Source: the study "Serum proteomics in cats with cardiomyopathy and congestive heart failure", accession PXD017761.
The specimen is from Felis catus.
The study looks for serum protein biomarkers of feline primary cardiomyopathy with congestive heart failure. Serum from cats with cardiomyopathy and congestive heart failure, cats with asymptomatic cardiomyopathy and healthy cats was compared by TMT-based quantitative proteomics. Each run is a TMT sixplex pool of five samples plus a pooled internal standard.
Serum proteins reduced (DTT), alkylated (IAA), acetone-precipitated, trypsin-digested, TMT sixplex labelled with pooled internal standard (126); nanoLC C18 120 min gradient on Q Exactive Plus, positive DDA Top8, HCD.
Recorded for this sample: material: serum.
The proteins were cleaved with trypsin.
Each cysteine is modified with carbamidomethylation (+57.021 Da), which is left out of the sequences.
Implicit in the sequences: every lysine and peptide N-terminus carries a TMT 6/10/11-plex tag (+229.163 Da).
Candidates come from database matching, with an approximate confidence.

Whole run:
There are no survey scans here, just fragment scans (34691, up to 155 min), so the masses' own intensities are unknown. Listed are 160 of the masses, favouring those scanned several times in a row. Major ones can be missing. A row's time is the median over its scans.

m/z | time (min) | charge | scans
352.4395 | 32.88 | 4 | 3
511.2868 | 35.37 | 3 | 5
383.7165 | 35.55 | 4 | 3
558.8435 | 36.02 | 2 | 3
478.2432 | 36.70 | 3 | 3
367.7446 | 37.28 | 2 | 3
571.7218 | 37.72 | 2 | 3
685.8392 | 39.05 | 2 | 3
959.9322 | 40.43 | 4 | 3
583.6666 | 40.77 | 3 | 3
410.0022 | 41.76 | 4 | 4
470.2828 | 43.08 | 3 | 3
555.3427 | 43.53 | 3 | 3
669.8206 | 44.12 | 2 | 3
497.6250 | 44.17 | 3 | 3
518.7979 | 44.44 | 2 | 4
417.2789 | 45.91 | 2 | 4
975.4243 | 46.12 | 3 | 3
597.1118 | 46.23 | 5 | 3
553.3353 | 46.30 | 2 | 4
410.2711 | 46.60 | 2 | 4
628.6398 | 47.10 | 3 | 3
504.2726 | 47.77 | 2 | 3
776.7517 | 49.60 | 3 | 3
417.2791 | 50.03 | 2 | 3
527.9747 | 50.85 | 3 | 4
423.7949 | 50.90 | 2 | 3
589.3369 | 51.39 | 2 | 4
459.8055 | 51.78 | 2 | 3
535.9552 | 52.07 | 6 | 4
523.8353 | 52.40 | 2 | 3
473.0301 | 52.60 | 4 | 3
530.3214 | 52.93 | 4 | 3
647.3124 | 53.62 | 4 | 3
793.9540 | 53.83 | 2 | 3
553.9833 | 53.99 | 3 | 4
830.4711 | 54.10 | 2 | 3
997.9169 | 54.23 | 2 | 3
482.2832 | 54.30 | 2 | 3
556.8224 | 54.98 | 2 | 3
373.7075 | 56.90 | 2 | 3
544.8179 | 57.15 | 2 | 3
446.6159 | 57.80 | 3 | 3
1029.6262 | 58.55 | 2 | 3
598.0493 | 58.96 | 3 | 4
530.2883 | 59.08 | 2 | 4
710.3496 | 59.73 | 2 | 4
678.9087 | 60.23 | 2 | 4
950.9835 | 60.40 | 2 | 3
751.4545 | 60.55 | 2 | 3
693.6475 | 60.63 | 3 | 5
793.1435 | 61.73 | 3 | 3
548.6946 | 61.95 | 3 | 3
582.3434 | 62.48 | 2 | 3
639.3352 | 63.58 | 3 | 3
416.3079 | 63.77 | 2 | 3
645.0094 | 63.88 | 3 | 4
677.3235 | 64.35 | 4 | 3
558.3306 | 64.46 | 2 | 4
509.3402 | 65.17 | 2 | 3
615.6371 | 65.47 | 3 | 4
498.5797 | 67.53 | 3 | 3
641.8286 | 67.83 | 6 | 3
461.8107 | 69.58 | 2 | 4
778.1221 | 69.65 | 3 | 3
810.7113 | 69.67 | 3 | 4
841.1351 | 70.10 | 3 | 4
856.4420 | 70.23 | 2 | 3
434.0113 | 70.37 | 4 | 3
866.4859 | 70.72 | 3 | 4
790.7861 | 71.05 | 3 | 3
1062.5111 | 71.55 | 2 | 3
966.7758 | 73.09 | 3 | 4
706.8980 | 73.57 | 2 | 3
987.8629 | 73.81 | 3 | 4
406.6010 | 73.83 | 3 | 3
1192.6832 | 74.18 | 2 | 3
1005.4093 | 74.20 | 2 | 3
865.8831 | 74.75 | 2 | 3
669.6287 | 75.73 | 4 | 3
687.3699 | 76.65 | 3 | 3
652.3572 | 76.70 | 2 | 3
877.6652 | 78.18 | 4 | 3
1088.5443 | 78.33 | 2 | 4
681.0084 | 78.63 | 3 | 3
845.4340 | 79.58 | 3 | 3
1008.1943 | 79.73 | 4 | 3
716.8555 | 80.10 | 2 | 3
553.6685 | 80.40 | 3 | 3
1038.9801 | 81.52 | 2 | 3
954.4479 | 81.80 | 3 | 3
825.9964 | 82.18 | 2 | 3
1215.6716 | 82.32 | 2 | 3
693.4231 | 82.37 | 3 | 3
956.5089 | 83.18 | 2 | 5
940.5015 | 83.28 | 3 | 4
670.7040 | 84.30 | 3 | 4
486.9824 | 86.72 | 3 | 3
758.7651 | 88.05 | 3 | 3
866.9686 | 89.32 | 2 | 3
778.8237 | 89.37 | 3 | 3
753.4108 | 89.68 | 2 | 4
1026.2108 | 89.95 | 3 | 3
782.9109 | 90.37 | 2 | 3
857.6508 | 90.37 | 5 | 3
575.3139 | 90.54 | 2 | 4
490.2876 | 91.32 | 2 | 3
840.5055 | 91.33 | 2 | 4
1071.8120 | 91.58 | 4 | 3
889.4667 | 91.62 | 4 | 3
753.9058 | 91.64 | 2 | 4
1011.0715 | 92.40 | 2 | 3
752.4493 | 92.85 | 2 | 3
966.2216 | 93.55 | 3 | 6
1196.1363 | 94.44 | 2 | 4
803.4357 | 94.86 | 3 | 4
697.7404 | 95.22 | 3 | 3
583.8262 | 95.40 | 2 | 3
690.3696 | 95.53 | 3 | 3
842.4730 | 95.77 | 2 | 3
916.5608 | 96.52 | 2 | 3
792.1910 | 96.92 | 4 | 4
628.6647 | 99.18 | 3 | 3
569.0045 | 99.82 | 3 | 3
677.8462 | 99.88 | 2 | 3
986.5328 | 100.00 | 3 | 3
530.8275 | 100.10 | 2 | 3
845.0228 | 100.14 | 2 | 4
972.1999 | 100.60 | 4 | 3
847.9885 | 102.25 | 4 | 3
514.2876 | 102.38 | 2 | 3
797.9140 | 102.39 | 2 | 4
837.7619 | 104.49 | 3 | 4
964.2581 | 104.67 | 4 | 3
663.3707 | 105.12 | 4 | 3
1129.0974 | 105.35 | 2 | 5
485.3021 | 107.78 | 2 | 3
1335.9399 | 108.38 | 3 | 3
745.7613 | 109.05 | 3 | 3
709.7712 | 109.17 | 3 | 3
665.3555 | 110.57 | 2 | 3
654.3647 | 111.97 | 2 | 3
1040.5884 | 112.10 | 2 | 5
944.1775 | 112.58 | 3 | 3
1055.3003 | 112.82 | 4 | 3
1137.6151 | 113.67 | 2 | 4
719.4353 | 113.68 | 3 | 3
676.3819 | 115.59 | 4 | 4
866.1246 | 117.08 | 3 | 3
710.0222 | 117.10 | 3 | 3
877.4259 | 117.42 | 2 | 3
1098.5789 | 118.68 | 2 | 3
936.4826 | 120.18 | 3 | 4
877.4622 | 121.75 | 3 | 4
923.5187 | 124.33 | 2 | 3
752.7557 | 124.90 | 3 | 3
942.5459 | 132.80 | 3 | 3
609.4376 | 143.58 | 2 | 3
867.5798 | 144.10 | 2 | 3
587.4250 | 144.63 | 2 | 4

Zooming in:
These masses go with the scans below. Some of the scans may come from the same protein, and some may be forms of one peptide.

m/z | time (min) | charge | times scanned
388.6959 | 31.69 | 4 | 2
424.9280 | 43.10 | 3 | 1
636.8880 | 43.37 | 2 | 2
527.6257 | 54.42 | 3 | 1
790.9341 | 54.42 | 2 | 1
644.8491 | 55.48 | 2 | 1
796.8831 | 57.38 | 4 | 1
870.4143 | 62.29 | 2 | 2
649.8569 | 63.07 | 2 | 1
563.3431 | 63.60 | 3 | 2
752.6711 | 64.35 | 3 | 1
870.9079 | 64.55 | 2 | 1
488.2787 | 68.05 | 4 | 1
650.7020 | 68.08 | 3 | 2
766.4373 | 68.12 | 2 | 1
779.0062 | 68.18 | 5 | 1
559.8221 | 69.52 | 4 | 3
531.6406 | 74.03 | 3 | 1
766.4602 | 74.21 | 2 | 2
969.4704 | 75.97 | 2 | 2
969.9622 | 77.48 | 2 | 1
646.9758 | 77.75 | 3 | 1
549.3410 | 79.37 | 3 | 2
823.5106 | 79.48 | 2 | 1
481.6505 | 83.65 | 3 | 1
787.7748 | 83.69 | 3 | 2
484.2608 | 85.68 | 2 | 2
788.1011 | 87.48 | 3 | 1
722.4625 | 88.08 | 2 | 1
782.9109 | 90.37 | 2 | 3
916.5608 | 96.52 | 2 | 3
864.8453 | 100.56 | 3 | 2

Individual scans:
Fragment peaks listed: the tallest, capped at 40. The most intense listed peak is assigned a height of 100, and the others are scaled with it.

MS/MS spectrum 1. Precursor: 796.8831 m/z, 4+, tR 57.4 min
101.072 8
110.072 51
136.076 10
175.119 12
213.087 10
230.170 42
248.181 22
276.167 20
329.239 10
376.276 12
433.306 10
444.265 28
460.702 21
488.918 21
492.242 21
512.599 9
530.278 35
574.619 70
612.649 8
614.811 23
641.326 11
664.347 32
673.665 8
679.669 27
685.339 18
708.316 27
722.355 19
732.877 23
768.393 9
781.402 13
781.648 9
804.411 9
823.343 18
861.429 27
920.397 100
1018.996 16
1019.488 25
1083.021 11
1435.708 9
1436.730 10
Peak assignments: imm(Q) (101.072), imm(H) (110.072), y1 (175.119), internal PD (213.087), whole tag (230.170), y2 (276.167), y8^2 (460.702), b11^3 (488.918), y4 (492.242), b12^3 (512.599), b3 (530.278), b14^3 (574.619), b9^2 (614.811), b16^3 (641.326), b10^2 (664.347), b17^3 (679.669), y6 (708.316), b18^3 (722.355), b11^2 (732.877), b12^2 (768.393), y7 (823.343), b14^2 (861.429), y8 (920.397), b17^2 (1018.996), b18^2 (1083.021)
Potential peptides: {"GQN[+0.9840]GVQREEVHAADLSDQVPDTDSETR isolated at M+1": "probable"}
Source protein: Complement C3 (C3, A0ABI8ASN1)

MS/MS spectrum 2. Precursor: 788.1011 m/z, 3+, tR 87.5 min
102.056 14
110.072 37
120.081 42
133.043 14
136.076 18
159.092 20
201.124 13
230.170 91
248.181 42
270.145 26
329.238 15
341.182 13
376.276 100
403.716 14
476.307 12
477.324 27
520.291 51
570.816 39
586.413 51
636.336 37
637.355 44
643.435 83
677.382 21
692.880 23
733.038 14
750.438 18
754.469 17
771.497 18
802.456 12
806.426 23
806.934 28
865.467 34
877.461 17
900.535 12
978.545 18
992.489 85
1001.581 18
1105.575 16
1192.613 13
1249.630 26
Peak assignments: imm(E) (102.056), imm(C(cam)) (133.043), whole tag (230.170), y1 (376.276), y2 (477.324), b7^2 (520.291), b8^2 (570.816), b9^2 (636.336), y3 (637.355), b10^2 (692.880), y4 (750.438), b12^2 (806.934), y5 (865.467), y6 (978.545)
Potential peptides: {"RPQEALN[+0.9840]TMILDICTK": "likely", "RPQ[+0.9840]EALNTMILDICTK": "unlikely"}
The doubt is over which residue is modified.
Source protein: Complement C3 (C3, A0ABI8ASN1)

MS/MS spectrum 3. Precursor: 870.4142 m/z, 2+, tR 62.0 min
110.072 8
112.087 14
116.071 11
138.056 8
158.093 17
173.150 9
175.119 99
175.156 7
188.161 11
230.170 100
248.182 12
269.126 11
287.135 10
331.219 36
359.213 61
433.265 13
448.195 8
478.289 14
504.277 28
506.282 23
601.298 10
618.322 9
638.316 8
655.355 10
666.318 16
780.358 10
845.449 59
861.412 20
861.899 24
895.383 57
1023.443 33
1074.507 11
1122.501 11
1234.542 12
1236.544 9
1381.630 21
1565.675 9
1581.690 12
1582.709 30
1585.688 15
Peak assignments: imm(R-NH3) (112.087), y1-NH3 (158.093), y1 (175.119), whole tag (230.170), y2-NH3 (287.135), a1 (331.219), b1 (359.213), a2 (478.289), y4 (504.277), b2 (506.282), y5-NH3 (601.298), y5 (618.322), a3 (638.316), b3 (666.318), b4 (780.358), y7 (845.449), p-H2O^2 (861.412), p-NH3^2 (861.899), b5 (895.383), b6 (1023.443), y9 (1074.507), b7 (1122.501), y10 (1234.542), b8 (1236.544), y11 (1381.630)
Potential peptides: {"EFCNDQVNSLER": "confident"}
Source protein: Complement C3 (C3, A0ABI8ASN1)

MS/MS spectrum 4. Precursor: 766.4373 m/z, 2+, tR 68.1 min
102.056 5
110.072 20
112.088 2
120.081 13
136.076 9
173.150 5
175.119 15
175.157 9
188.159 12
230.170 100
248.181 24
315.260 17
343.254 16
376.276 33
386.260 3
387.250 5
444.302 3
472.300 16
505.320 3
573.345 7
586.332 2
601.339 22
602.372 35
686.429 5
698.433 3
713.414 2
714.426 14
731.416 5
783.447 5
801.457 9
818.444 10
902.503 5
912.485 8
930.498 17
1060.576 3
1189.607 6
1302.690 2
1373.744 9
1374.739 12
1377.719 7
Peak assignments: imm(E) (102.056), whole tag (230.170), a1 (315.260), b1 (343.254), y1 (376.276), a2 (444.302), b2 (472.300), y2 (505.320), a3 (573.345), b3 (601.339), y3 (602.372), a4 (686.429), y4-H2O (713.414), b4 (714.426), y4 (731.416), b5-H2O (783.447), b5 (801.457), y5 (818.444), a6 (902.503), b6-H2O (912.485), b6 (930.498), y7 (1060.576), y8 (1189.607)
Potential peptides: {"IEELSEPEK": "confident"}
Source protein: Complement C3 (C3, A0ABI8ASN1)

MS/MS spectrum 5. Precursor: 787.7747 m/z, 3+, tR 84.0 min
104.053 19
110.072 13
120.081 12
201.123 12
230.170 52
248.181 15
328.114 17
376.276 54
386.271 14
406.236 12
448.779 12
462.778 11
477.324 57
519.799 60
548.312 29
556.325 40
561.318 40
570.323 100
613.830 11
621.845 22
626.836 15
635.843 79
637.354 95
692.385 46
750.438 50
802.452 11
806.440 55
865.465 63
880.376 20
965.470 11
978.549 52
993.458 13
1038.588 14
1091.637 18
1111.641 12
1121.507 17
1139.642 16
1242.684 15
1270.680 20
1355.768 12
Peak assignments: imm(M) (104.053), whole tag (230.170), y1 (376.276), b1 (386.271), b5^2 (406.236), b6^2 (462.778), y2 (477.324), b7^2 (519.799), b8-H2O^2 (561.318), b8^2 (570.323), b9-H2O^2 (626.836), b9^2 (635.843), y3 (637.354), b10^2 (692.385), y4 (750.438), b12^2 (806.440), y5 (865.465), y6 (978.549), b7 (1038.588), y7 (1091.637), a8 (1111.641), b8 (1139.642), a9 (1242.684), b9 (1270.680)
Potential peptides: {"RPQEALNTMILDICTK": "confident"}
Source protein: Complement C3 (C3, A0ABI8ASN1)

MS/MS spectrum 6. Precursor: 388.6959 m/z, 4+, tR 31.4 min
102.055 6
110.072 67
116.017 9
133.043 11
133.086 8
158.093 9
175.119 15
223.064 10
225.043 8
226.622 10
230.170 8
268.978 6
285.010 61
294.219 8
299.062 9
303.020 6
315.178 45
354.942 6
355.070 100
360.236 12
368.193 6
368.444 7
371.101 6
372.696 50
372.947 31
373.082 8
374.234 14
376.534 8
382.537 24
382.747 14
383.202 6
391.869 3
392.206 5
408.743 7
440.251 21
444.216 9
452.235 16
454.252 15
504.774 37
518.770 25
Peak assignments: imm(E) (102.055), imm(H) (110.072), imm(C(cam)) (133.043), y1-NH3 (158.093), y1 (175.119), whole tag (230.170), b1^2 (294.219), y3-CH4SO (315.178), p-CH4SO^4 (372.696), p-CH4SO^4 M+1 (372.947), b2^2 (374.234), b5^3 (391.869), y4-CH4SO (452.235), b3^2 (454.252), b4^2 (518.770)
Potential peptides: {"KCCEHGM[+15.9949]R": "confident"}
Source protein: Complement C3 (C3, A0ABI8ASN1)

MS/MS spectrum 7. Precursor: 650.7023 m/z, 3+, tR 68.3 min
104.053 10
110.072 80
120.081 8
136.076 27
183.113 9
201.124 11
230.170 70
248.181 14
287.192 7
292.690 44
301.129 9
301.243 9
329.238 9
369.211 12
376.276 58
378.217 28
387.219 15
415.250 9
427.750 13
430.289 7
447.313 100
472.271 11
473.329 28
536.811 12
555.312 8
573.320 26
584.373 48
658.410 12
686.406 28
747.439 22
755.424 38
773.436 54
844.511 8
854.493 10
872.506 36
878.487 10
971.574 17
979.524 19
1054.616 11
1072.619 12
Peak assignments: imm(M) (104.053), imm(H) (110.072), imm(Y) (136.076), internal LS-H2O (183.113), internal LS (201.124), whole tag (230.170), b1 (287.192), y3^2 (292.690), internal YH (301.129), y1 (376.276), b2 (415.250), y2-NH3 (430.289), y2 (447.313), b3 (472.271), b4-H2O (555.312), b4 (573.320), y3 (584.373), a5 (658.410), b5 (686.406), y4 (747.439), b6-H2O (755.424), b6 (773.436), a7 (844.511), b7-H2O (854.493), b7 (872.506), b8 (971.574), y6 (979.524), b9-H2O (1054.616), b9 (1072.619)
Potential peptides: {"GQGTLSVVTMYHAK": "confident"}
Source protein: Complement C3 (C3, A0ABI8ASN1)

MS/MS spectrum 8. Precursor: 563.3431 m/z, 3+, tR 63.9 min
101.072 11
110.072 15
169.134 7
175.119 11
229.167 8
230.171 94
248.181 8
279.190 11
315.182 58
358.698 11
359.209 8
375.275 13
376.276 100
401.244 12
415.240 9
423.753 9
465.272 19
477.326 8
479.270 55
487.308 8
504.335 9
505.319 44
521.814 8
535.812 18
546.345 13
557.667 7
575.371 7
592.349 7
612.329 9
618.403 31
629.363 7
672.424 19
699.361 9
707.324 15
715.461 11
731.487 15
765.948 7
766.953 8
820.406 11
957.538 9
Peak assignments: imm(Q) (101.072), whole tag (230.171), b3^2 (315.182), b4^2 (358.698), y1 (376.276), b5^2 (415.240), b6^2 (479.270), y2-H2O (487.308), y2 (505.319), b7^2 (535.812), p-NH3^3 (557.667), b8^2 (592.349), b3-NH3 (612.329), y3 (618.403), b3 (629.363), b4-NH3 (699.361), y4 (731.487), b6 (957.538)
Potential peptides: {"RQDSLQLIEK": "confident"}
Source protein: Complement C3 (C3, A0ABI8ASN1)

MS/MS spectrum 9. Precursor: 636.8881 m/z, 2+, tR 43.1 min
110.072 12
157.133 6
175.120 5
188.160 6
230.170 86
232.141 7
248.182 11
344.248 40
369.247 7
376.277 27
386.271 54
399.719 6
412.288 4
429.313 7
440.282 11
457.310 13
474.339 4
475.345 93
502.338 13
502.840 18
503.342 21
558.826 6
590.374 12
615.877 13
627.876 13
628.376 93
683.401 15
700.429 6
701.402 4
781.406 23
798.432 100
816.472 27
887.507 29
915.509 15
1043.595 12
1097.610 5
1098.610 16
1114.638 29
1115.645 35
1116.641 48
Peak assignments: whole tag (230.170), y1 (376.277), b1 (386.271), b5^2 (399.719), a2 (429.313), b2-NH3 (440.282), b2 (457.310), y2 (475.345), y3 (590.374), p-NH3^2 (628.376), b4 (683.401), y4-H2O (701.402), b5-NH3 (781.406), b5 (798.432), y5 (816.472), y6 (887.507)
Potential peptides: {"RAPEDVK": "probable"}
Source protein: Complement C3 (C3, A0ABI8ASN1)

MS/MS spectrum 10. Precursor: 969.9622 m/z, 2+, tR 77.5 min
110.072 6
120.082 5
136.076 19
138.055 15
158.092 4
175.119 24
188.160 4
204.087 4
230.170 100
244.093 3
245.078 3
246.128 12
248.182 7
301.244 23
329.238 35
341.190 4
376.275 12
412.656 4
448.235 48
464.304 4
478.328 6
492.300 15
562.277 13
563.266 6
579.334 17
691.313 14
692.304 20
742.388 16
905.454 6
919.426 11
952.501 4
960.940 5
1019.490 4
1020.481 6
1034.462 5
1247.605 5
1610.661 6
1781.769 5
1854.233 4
Peak assignments: imm(Y) (136.076), y1-NH3 (158.092), y1 (175.119), whole tag (230.170), internal DE (245.078), a1 (301.244), b1 (329.238), y3 (448.235), a2 (464.304), b2 (492.300), y4 (563.266), b3 (579.334), y5 (692.304), b4 (742.388), b5 (905.454), p-H2O^2 (960.940), b6 (1019.490), y8 (1034.462), b8 (1247.605), y12 (1610.661)
Potential peptides: {"VYSYYNLDEN[+0.9840]CIR": "likely", "VYSYYN[+0.9840]LDENCIR": "unlikely"}
The doubt is over which residue is modified.
Source protein: Complement C3 (C3, A0ABI8ASN1)

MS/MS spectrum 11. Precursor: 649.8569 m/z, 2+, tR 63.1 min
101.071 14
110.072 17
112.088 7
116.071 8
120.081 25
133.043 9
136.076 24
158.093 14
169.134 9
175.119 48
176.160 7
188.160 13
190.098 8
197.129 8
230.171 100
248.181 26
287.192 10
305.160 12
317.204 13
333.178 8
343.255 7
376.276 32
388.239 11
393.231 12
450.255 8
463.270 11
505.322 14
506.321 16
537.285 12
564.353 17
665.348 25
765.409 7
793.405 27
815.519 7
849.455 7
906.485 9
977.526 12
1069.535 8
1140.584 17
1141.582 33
Peak assignments: imm(Q) (101.071), imm(R-NH3) (112.088), imm(F) (120.081), imm(Y) (136.076), y1-NH3 (158.093), y1 (175.119), whole tag (230.171), b1 (287.192), y2-NH3 (305.160), b2 (450.255), b3 (537.285), b4 (665.348), a5 (765.409), b5 (793.405), y7 (849.455), b6 (906.485), b7 (977.526)
Potential peptides: {"GYSQQLAFR": "confident"}
Source protein: Complement C3 (C3, A0ABI8ASN1)

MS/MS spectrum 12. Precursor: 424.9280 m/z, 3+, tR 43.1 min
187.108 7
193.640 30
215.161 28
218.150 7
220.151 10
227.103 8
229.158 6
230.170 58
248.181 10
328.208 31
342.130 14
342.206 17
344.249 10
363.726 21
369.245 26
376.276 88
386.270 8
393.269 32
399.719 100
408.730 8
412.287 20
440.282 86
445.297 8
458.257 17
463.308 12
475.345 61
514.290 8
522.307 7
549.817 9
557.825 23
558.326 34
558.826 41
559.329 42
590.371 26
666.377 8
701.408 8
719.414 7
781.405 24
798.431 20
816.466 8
The same neutral mass as scan 9, in a different charge state and at about the same time. Shared peaks include that scan's b1, b5, b5^2, y1, y2, y3 and y5.
Peak assignments: b1^2 (193.640), b2-H2O^2 (220.151), internal PE (227.103), b2^2 (229.158), whole tag (230.170), internal PED (342.130), b4^2 (342.206), y1 (376.276), b1 (386.270), b5^2 (399.719), b2-NH3 (440.282), y2 (475.345), y3 (590.371), b4-NH3 (666.377), y4-H2O (701.408), y4 (719.414), b5-NH3 (781.405), b5 (798.431), y5 (816.466)
Potential peptides: {"RAPEDVK": "confident"}
Source protein: Complement C3 (C3, A0ABI8ASN1)

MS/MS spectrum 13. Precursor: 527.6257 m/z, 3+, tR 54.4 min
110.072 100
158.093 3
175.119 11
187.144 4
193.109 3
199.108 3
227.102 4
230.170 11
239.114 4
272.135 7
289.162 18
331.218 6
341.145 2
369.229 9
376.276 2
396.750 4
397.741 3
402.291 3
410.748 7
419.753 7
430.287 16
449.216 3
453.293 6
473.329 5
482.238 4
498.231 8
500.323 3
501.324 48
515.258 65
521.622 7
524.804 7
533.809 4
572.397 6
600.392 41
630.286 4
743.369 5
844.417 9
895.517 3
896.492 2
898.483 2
Peak assignments: imm(H) (110.072), y1-NH3 (158.093), y1 (175.119), internal PE-CO (199.108), internal PE (227.102), whole tag (230.170), internal HT (239.114), y2-NH3 (272.135), y2 (289.162), b1 (331.218), internal PEN (341.145), b5^2 (369.229), a2 (402.291), b6-H2O^2 (410.748), b6^2 (419.753), b2 (430.287), a3 (473.329), y8-H2O^2 (482.238), y4-NH3 (498.231), b3 (501.324), y4 (515.258), p-H2O^3 (521.622), b8-H2O^2 (524.804), b8^2 (533.809), a4 (572.397), b4 (600.392), y5 (630.286), y6 (743.369), y7 (844.417)
Potential peptides: {"TVAVHTLDPENR": "confident"}
Source protein: Complement C3 (C3, A0ABI8ASN1)

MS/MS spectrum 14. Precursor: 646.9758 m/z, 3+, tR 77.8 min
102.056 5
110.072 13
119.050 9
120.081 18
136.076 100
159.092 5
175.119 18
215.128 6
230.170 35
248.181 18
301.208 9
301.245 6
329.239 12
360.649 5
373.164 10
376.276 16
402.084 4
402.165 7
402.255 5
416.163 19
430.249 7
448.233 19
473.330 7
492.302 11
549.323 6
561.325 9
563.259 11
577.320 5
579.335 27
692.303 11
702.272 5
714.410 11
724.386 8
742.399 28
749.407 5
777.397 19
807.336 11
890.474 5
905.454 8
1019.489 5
Peak assignments: imm(E) (102.056), imm(Y) (136.076), y1 (175.119), whole tag (230.170), a1 (301.245), b1 (329.239), y3 (448.233), b2 (492.302), b3-H2O (561.325), y4 (563.259), b3 (579.335), y5 (692.303), b4-H2O (724.386), b4 (742.399), y6 (807.336), b5 (905.454)
Potential peptides: {"VYSYYNLDEN[+0.9840]CIR": "confident"}
Source protein: Complement C3 (C3, A0ABI8ASN1)

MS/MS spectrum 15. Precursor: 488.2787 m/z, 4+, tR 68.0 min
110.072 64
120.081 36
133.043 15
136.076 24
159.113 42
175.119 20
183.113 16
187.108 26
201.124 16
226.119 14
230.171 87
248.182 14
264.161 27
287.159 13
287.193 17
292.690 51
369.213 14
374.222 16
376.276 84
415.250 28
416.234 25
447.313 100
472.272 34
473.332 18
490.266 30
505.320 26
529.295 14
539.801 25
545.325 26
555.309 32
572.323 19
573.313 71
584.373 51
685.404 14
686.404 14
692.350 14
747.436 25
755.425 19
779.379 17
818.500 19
The same neutral mass as scan 7, in a different charge state and at about the same time. Recurring here: scan 7's b2, b3, b5, y1, y2, y3, y3^2 and y4.
Peak assignments: imm(H) (110.072), imm(Y) (136.076), internal SV-CO (159.113), internal LS-H2O (183.113), internal SV (187.108), internal LS (201.124), whole tag (230.171), b1 (287.193), y3^2 (292.690), y4^2 (374.222), y1 (376.276), b2 (415.250), y2 (447.313), b3 (472.272), y6^2 (490.266), y7^2 (539.801), y13^3 (555.309), y3 (584.373), b5 (686.404), y4 (747.436), b6-H2O (755.425)
Potential peptides: {"GQGTLSVVTMYHAK": "confident"}
Source protein: Complement C3 (C3, A0ABI8ASN1)

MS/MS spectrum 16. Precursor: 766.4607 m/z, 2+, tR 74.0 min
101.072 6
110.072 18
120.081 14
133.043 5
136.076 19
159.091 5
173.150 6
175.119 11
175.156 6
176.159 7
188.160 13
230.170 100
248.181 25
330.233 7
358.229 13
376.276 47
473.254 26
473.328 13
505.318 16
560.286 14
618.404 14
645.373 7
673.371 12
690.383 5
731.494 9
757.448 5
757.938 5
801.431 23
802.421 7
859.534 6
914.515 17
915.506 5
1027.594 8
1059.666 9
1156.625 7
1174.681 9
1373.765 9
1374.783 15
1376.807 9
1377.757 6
Compared with scan 8, the neutral mass is about 156.10 Da lighter. The peaks in common include that scan's y1, y2, y3 and y4. Shifted by that mass: that scan's b3 to 473.254 (b2 here), b6 to 801.431 (b5 here).
Peak assignments: imm(Q) (101.072), whole tag (230.170), a1 (330.233), b1 (358.229), y1 (376.276), b2 (473.254), y2 (505.318), b3 (560.286), y3 (618.404), a4 (645.373), b4 (673.371), y4 (731.494), p-H2O^2 (757.448), p-NH3^2 (757.938), b5 (801.431), y5 (859.534), b6 (914.515), b7 (1027.594), y7 (1059.666), b8 (1156.625), y8 (1174.681)
Potential peptides: {"QDSLQLIEK": "confident"}
Source protein: Complement C3 (C3, A0ABI8ASN1)

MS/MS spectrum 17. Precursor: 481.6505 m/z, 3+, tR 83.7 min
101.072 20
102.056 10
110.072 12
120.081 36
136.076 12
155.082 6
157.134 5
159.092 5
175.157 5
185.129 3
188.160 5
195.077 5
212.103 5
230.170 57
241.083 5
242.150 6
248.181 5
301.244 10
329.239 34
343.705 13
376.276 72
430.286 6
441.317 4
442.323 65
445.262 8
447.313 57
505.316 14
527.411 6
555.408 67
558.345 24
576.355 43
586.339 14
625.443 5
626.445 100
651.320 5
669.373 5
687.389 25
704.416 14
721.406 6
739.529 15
Peak assignments: imm(Q) (101.072), imm(E) (102.056), internal IA-CO (157.134), internal IA (185.129), whole tag (230.170), internal LQ (242.150), a1 (301.244), b1 (329.239), y4-H2O^2 (343.705), y1 (376.276), y2-NH3 (430.286), b2 (442.323), y2 (447.313), a3 (527.411), b3 (555.408), y3-H2O (558.345), y3 (576.355), b4 (626.445), y4-NH3 (687.389), y4 (704.416), b5 (739.529)
Potential peptides: {"VLIALQEAK": "confident"}
Source protein: Complement C3 (C3, A0ABI8ASN1)

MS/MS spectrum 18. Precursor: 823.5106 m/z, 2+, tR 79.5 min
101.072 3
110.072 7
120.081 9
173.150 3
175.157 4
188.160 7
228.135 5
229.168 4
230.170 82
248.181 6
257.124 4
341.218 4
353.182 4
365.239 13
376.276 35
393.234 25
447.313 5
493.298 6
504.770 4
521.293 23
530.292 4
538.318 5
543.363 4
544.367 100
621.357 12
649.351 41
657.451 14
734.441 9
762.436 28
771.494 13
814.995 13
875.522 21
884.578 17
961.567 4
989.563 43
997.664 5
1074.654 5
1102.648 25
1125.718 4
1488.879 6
Peak assignments: imm(Q) (101.072), internal LN (228.135), whole tag (230.170), internal QQ (257.124), internal ILN (341.218), a1 (365.239), y1 (376.276), b1 (393.234), y2 (447.313), a2 (493.298), b2 (521.293), y3 (544.367), a3 (621.357), b3 (649.351), y4 (657.451), a4 (734.441), b4 (762.436), y5 (771.494), p-NH3^2 (814.995), b5 (875.522), y6 (884.578), a6 (961.567), b6 (989.563), y7 (997.664), a7 (1074.654), b7 (1102.648), y8 (1125.718)
Potential peptides: {"YQQILNIPAK": "confident"}
Source protein: Complement C3 (C3, A0ABI8ASN1)

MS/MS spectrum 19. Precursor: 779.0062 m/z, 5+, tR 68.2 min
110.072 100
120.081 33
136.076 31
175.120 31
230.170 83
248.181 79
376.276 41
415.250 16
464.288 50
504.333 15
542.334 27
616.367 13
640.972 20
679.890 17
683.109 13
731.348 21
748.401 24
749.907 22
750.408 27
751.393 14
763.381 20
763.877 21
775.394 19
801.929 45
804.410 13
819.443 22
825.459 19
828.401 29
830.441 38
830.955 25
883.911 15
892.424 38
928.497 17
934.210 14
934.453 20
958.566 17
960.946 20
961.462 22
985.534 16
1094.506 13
Peak assignments: imm(H) (110.072), imm(F) (120.081), whole tag (230.170), y1 (376.276), b4^2 (464.288), b6^2 (542.334), y14^3 (640.972), b8^2 (679.890), y4 (748.401), y11^2 (763.877), b10^2 (801.929), y12^2 (828.401), b11^2 (830.441), y13-NH3^2 (883.911), y13^2 (892.424), b13^2 (928.497), y14^2 (960.946)
Potential peptides: {"QKPDGVFQEDGPVIHQEMTGGFRENEEK isolated at M+2": "probable"}
Source protein: Complement C3 (C3, A0ABI8ASN1)

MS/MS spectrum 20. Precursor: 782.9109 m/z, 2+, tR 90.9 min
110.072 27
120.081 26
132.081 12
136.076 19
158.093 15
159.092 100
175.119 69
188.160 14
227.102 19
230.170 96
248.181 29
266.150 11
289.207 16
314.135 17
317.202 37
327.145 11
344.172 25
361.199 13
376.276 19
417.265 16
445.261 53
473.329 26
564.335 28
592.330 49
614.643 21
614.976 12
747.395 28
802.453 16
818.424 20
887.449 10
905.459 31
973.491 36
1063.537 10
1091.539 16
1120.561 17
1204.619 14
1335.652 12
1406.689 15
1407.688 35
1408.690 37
Peak assignments: imm(F) (120.081), y1-NH3 (158.093), imm(W) (159.092), y1 (175.119), internal PE (227.102), whole tag (230.170), a1 (289.207), internal PES (314.135), b1 (317.202), y2-NH3 (344.172), y2 (361.199), a2 (417.265), b2 (445.261), a3 (564.335), b3 (592.330), y5 (747.395), b5 (818.424), b6-H2O (887.449), b6 (905.459), y7 (973.491), a7 (1063.537), b7 (1091.539), y8 (1120.561), b8 (1204.619)
Potential peptides: {"SQFPESWLWR": "confident"}
Source protein: Complement C3 (C3, A0ABI8ASN1)

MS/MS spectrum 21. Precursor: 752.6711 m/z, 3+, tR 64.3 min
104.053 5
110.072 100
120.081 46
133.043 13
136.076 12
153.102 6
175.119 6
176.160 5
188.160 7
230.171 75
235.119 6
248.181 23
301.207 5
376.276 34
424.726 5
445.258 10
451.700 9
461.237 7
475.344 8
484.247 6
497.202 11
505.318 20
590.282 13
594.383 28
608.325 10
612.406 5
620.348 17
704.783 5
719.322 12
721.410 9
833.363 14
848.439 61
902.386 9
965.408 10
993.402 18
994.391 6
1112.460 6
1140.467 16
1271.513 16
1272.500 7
Peak assignments: imm(M) (104.053), imm(H) (110.072), imm(F) (120.081), imm(C(cam)) (133.043), whole tag (230.171), internal HP (235.119), y1 (376.276), y5^2 (424.726), b2 (461.237), y6-H2O^2 (484.247), internal MHPM (497.202), y2 (505.318), b3 (590.282), y3 (620.348), b9^2 (704.783), b4 (719.322), b5 (833.363), y5 (848.439), a6 (965.408), b6 (993.402), b7 (1140.467), b8 (1271.513)
Potential peptides: {"CAEENCFMHPMDEK": "confident"}
Source protein: Complement C3 (C3, A0ABI8ASN1)

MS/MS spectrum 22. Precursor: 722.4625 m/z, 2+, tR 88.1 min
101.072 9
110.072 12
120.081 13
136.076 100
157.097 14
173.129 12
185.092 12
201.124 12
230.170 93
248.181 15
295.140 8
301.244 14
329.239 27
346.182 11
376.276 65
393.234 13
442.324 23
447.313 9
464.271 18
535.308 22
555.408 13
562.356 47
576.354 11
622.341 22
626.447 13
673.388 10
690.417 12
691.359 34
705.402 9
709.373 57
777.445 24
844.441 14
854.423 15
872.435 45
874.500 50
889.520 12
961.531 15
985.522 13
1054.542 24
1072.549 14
Peak assignments: whole tag (230.170), a1 (301.244), b1 (329.239), y1 (376.276), b2 (442.324), y2 (447.313), b3 (555.408), y3 (576.354), b4 (626.447), y4 (705.402), y6 (889.520)
Potential peptides: {"VLIALEEAK": "confident"}
Source protein: Complement C3 (C3, A0ABI8ASN1) (or a close relative)

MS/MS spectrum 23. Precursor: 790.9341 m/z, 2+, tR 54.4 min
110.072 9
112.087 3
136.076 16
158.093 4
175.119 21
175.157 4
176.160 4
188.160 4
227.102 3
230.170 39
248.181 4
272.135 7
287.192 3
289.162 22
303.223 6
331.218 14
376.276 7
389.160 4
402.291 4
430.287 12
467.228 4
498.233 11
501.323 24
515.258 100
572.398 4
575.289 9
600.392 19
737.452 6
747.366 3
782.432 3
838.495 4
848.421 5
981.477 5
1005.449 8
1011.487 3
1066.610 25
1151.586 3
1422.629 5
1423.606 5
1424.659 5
Same neutral mass as scan 13, in a different charge state and at about the same time. The peaks in common include scan 13's b1, b2, b3, b4, y1, y2 and y4.
Peak assignments: imm(H) (110.072), imm(R-NH3) (112.087), y1-NH3 (158.093), y1 (175.119), internal PE (227.102), whole tag (230.170), y2-NH3 (272.135), y2 (289.162), a1 (303.223), b1 (331.218), a2 (402.291), b2 (430.287), internal HTLD (467.228), y4-NH3 (498.233), b3 (501.323), y4 (515.258), a4 (572.398), b4 (600.392), b5 (737.452), b6 (838.495), y8 (981.477), b8 (1066.610), y10 (1151.586)
Potential peptides: {"TVAVHTLDPENR": "confident"}
Source protein: Complement C3 (C3, A0ABI8ASN1)
Looks chimeric with: TEDTATYYCAR (2+), giving b3 (575.289), b6 (848.421), y8 (1005.449), b7 (1011.487)

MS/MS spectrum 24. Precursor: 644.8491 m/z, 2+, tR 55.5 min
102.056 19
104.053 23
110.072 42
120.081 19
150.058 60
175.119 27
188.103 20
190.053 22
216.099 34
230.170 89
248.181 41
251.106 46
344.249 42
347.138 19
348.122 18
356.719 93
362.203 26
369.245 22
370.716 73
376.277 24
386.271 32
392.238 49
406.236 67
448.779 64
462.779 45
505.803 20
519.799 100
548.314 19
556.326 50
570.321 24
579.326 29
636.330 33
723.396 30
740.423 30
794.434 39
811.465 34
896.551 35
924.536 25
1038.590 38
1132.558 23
Against scan 5, this peptide measures about 1072.62 Da lighter. Recurring here: scan 5's b1, b5^2, b6^2, b7, b7^2 and b8^2.
Peak assignments: imm(E) (102.056), imm(M) (104.053), y1 (150.058), internal NT-CO (188.103), internal NT (216.099), whole tag (230.170), y2 (251.106), y3-H2O (347.138), y3-NH3 (348.122), b4-NH3^2 (362.203), b4^2 (370.716), b1 (386.271), b5^2 (406.236), b6^2 (462.779), b7^2 (519.799), b8^2 (570.321), p-NH3^2 (636.330), b4-NH3 (723.396), b4 (740.423), b5-NH3 (794.434), b5 (811.465), b7 (1038.590)
Potential peptides: {"RPQEALNTM": "confident"}
Source protein: Complement C3 (C3, A0ABI8ASN1)

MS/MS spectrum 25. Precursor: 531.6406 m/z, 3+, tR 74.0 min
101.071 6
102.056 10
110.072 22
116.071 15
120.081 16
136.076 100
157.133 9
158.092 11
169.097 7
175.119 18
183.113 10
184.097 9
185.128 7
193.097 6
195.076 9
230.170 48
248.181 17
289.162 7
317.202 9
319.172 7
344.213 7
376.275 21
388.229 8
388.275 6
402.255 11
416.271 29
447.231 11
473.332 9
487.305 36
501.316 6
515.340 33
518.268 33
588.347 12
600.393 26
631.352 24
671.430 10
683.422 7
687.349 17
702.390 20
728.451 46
Peak assignments: imm(Q) (101.071), imm(Y) (136.076), internal AI-CO (157.133), y1-NH3 (158.092), y1 (175.119), internal AI (185.128), whole tag (230.170), b1 (317.202), y3 (319.172), a2 (388.275), b2 (416.271), y4 (447.231), b3 (487.305), y5 (518.268), b4 (600.393), y6 (631.352), b5 (671.430), y7 (702.390), b6 (728.451)
Potential peptides: {"SVAIAGYALAQSGR": "confident"}
Source protein: Complement C3 (C3, A0ABI8ASN1)

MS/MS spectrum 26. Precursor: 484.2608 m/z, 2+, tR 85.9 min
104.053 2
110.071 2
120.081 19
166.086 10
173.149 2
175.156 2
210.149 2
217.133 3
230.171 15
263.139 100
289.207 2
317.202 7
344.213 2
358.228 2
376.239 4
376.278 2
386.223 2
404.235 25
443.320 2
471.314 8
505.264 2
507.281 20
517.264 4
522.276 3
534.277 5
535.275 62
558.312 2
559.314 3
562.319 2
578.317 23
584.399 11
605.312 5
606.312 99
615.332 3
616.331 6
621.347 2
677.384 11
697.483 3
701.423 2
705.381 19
Peak assignments: imm(M) (104.053), imm(F) (120.081), y1 (166.086), whole tag (230.171), y2 (263.139), a1 (289.207), b1 (317.202), a2 (376.239), b2-H2O (386.223), b2 (404.235), a3 (507.281), b3-H2O (517.264), b3 (535.275), a4 (578.317), b4 (606.312), a5 (677.384), b5 (705.381)
Potential peptides: {"SSMAVPF": "confident"}
Source protein: Complement C3 (C3, A0ABI8ASN1)

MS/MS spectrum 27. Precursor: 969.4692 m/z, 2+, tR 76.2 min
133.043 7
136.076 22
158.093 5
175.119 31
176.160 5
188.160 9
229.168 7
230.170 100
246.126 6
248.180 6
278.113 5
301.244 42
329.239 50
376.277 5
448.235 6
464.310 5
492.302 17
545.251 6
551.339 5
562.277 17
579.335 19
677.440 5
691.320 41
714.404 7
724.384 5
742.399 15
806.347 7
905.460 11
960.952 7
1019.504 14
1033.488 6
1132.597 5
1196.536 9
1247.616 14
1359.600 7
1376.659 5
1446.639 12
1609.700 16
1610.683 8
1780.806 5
Against scan 14, the neutral mass is about 0.98 Da lighter. Shared peaks include that scan's b1, b2, b3, b4, b5, y1 and y3. Moved by the same mass: scan 14's y4 to 562.277, y5 to 691.320, y6 to 806.347.
Peak assignments: imm(C(cam)) (133.043), imm(Y) (136.076), y1-NH3 (158.093), y1 (175.119), whole tag (230.170), internal YN (278.113), a1 (301.244), b1 (329.239), y3 (448.235), a2 (464.310), b2 (492.302), y4-NH3 (545.251), a3 (551.339), y4 (562.277), b3 (579.335), y5 (691.320), a4 (714.404), b4-H2O (724.384), b4 (742.399), y6 (806.347), b5 (905.460), p-NH3^2 (960.952), b6 (1019.504), b7 (1132.597), y9 (1196.536), b8 (1247.616), y10 (1359.600), b9 (1376.659), y11 (1446.639), y12 (1609.700)
Potential peptides: {"VYSYYNLDENCIR": "confident"}
Source protein: Complement C3 (C3, A0ABI8ASN1)

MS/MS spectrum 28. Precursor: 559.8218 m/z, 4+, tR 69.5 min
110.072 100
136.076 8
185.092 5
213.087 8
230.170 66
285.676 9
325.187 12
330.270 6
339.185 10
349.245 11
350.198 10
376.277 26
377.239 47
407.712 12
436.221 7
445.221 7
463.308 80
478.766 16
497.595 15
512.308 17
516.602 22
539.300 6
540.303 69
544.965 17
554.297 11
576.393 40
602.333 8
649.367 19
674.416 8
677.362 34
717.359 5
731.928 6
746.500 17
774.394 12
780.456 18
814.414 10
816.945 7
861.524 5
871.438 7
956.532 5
Peak assignments: imm(H) (110.072), imm(Y) (136.076), internal PD-CO (185.092), internal PD (213.087), whole tag (230.170), b3^2 (339.185), a1 (349.245), y1 (376.277), b1 (377.239), b5-H2O^2 (436.221), b5^2 (445.221), y2 (463.308), b8^3 (497.595), a2 (512.308), b9^3 (516.602), b2 (540.303), b10^3 (554.297), y3 (576.393), internal DKE (602.333), a3 (649.367), y8^2 (674.416), b3 (677.362), internal DKED (717.359), y9^2 (731.928), y5 (746.500), b9^2 (774.394), y10^2 (780.456), internal PDKED (814.414), y6 (861.524), b5-H2O (871.438)
Potential peptides: {"FYHPDKEDGLLSK": "confident"}
Source protein: Complement C3 (C3, A0ABI8ASN1)

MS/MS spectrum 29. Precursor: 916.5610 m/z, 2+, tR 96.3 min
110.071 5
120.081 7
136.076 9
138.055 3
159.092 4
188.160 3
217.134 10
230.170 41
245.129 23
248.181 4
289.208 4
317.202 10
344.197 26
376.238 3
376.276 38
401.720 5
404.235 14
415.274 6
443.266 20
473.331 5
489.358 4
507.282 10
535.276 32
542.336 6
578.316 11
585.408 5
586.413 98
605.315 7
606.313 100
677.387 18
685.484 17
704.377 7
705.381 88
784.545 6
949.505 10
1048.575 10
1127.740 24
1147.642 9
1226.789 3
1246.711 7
Relative to scan 26, this peptide measures about 864.60 Da heavier. The peaks in common include scan 26's b1, b2, b3, b4 and b5. Shifted by that mass: scan 26's y2 to 1127.740 (y8 here).
Peak assignments: imm(F) (120.081), internal PF-CO (217.134), whole tag (230.170), internal PF (245.129), a1 (289.208), b1 (317.202), internal VPF (344.197), a2 (376.238), y1 (376.276), b2 (404.235), internal VPFV (443.266), y2 (489.358), a3 (507.282), b3 (535.276), internal PFVVV (542.336), a4 (578.316), y3 (586.413), b4 (606.313), a5 (677.387), y4 (685.484), b5 (705.381), y5 (784.545), b7 (949.505), b8 (1048.575), y8 (1127.740), b9 (1147.642), b10 (1246.711)
Potential peptides: {"SSMAVPFVVVPLK": "confident"}
Source protein: Complement C3 (C3, A0ABI8ASN1)

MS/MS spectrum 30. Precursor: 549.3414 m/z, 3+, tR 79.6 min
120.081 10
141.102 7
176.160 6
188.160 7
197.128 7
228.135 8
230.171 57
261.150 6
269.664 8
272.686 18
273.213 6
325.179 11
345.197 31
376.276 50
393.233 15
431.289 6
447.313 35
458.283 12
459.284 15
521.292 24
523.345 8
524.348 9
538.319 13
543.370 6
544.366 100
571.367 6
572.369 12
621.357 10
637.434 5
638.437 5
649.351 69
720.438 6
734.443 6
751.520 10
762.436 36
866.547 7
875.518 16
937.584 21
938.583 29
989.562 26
Same neutral mass as scan 18, at another charge and at about the same time. The peaks in common include that scan's b2, b3, b4, b5, b6, y1, y2 and y3.
Peak assignments: internal LN (228.135), whole tag (230.171), y3^2 (272.686), y1 (376.276), b1 (393.233), y2 (447.313), b2 (521.292), y3 (544.366), a3 (621.357), b3 (649.351), a4 (734.443), b4 (762.436), b5 (875.518), b6 (989.562)
Potential peptides: {"YQQILNIPAK": "confident"}
Source protein: Complement C3 (C3, A0ABI8ASN1)

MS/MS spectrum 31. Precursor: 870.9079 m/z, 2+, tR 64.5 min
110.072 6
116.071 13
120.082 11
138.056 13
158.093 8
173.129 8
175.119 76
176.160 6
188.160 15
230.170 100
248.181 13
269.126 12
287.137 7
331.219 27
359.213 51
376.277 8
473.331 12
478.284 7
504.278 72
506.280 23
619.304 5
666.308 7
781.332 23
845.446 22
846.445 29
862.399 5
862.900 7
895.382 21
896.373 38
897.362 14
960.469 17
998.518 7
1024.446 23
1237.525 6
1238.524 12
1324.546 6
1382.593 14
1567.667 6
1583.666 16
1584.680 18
Compared with scan 3, the neutral mass is about 0.99 Da heavier. Recurring here: scan 3's b1, b2, b3, y1, y4 and y7. Moved by the same mass: that scan's b4 to 781.332, b5 to 896.373, b8 to 1237.525, y11 to 1382.593.
Peak assignments: imm(F) (120.082), y1-NH3 (158.093), y1 (175.119), whole tag (230.170), y2-NH3 (287.137), a1 (331.219), b1 (359.213), a2 (478.284), y4 (504.278), b2 (506.280), b3 (666.308), b4 (781.332), y7 (845.446), p-NH3^2 (862.399), p-NH3^2 M+1 (862.900), b5 (896.373), y8 (960.469), b8 (1237.525), b9 (1324.546), y11 (1382.593)
Potential peptides: {"EFCN[+0.9840]DQVNSLER": "confident"}
Source protein: Complement C3 (C3, A0ABI8ASN1)

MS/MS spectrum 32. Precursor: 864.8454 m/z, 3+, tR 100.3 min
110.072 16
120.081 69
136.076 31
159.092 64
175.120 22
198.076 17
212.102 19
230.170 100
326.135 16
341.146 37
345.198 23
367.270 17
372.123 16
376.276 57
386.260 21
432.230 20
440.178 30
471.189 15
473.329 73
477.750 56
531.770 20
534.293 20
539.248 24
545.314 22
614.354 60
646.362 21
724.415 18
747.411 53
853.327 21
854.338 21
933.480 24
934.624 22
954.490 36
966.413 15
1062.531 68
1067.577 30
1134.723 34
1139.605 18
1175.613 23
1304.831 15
Peak assignments: imm(W) (159.092), whole tag (230.170), b1 (345.198), y2^2 (367.270), y1 (376.276), b2 (432.230), b3 (545.314), b4 (646.362), b5 (747.411), b6 (933.480), b7 (1062.531), y6 (1134.723), b8 (1175.613), y8 (1304.831)
Potential peptides: {"DSITTWEILAVSLSNKK": "confident"}
Source protein: Complement C3 (C3, A0ABI8ASN1)

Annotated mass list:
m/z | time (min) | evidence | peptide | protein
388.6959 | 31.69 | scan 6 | KCCEHGM[+15.9949]R | Complement C3 (A0ABI8ASN1)
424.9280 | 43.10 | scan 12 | RAPEDVK | Complement C3 (A0ABI8ASN1)
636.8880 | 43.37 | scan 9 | RAPEDVK | Complement C3 (A0ABI8ASN1)
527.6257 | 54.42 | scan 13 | TVAVHTLDPENR | Complement C3 (A0ABI8ASN1)
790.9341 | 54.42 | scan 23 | TVAVHTLDPENR | Complement C3 (A0ABI8ASN1)
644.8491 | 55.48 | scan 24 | RPQEALNTM | Complement C3 (A0ABI8ASN1)
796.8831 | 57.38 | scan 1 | GQN[+0.9840]GVQREEVHAADLSDQVPDTDSETR isolated at M+1 | Complement C3 (A0ABI8ASN1)
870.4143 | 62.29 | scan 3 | EFCNDQVNSLER | Complement C3 (A0ABI8ASN1)
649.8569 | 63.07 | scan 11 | GYSQQLAFR | Complement C3 (A0ABI8ASN1)
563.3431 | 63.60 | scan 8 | RQDSLQLIEK | Complement C3 (A0ABI8ASN1)
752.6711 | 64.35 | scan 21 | CAEENCFMHPMDEK | Complement C3 (A0ABI8ASN1)
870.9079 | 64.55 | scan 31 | EFCN[+0.9840]DQVNSLER | Complement C3 (A0ABI8ASN1)
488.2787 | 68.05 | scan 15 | GQGTLSVVTMYHAK | Complement C3 (A0ABI8ASN1)
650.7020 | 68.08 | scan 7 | GQGTLSVVTMYHAK | Complement C3 (A0ABI8ASN1)
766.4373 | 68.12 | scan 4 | IEELSEPEK | Complement C3 (A0ABI8ASN1)
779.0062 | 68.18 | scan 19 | QKPDGVFQEDGPVIHQEMTGGFRENEEK isolated at M+2 | Complement C3 (A0ABI8ASN1)
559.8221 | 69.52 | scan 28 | FYHPDKEDGLLSK | Complement C3 (A0ABI8ASN1)
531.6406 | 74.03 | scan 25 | SVAIAGYALAQSGR | Complement C3 (A0ABI8ASN1)
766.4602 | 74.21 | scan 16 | QDSLQLIEK | Complement C3 (A0ABI8ASN1)
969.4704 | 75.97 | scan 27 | VYSYYNLDENCIR | Complement C3 (A0ABI8ASN1)
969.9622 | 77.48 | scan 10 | VYSYYNLDEN[+0.9840]CIR (site uncertain) | Complement C3 (A0ABI8ASN1)
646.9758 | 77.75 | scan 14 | VYSYYNLDEN[+0.9840]CIR | Complement C3 (A0ABI8ASN1)
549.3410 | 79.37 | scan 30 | YQQILNIPAK | Complement C3 (A0ABI8ASN1)
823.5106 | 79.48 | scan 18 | YQQILNIPAK | Complement C3 (A0ABI8ASN1)
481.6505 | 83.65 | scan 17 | VLIALQEAK | Complement C3 (A0ABI8ASN1)
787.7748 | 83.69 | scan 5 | RPQEALNTMILDICTK | Complement C3 (A0ABI8ASN1)
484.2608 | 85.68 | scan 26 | SSMAVPF | Complement C3 (A0ABI8ASN1)
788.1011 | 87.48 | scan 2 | RPQEALN[+0.9840]TMILDICTK (site uncertain) | Complement C3 (A0ABI8ASN1)
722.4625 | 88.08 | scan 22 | VLIALEEAK | Complement C3 (A0ABI8ASN1) (or a close relative)
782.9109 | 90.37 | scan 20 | SQFPESWLWR | Complement C3 (A0ABI8ASN1)
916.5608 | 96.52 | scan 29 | SSMAVPFVVVPLK | Complement C3 (A0ABI8ASN1)
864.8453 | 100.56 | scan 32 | DSITTWEILAVSLSNKK | Complement C3 (A0ABI8ASN1)

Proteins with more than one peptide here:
- Scans 1, 2, 3, 4, 5, 6, 7, 8, 9, 10, 11, 12, 13, 14, 15, 16, 17, 18, 19, 20, 21, 22, 23, 24, 25, 26, 27, 28, 29, 30, 31 and 32: 24 peptides of Complement C3 (C3, A0ABI8ASN1). These scans cover residues 693-700, 766-784, 798-814, 883-905, 942-980, 1043-1061, 1113-1140, 1148-1168, 1189-1202, 1416-1429, 1447-1469, 1557-1582 and 1591-1604 of its 1741 residues. 1 of the peptides could also come from a close relative.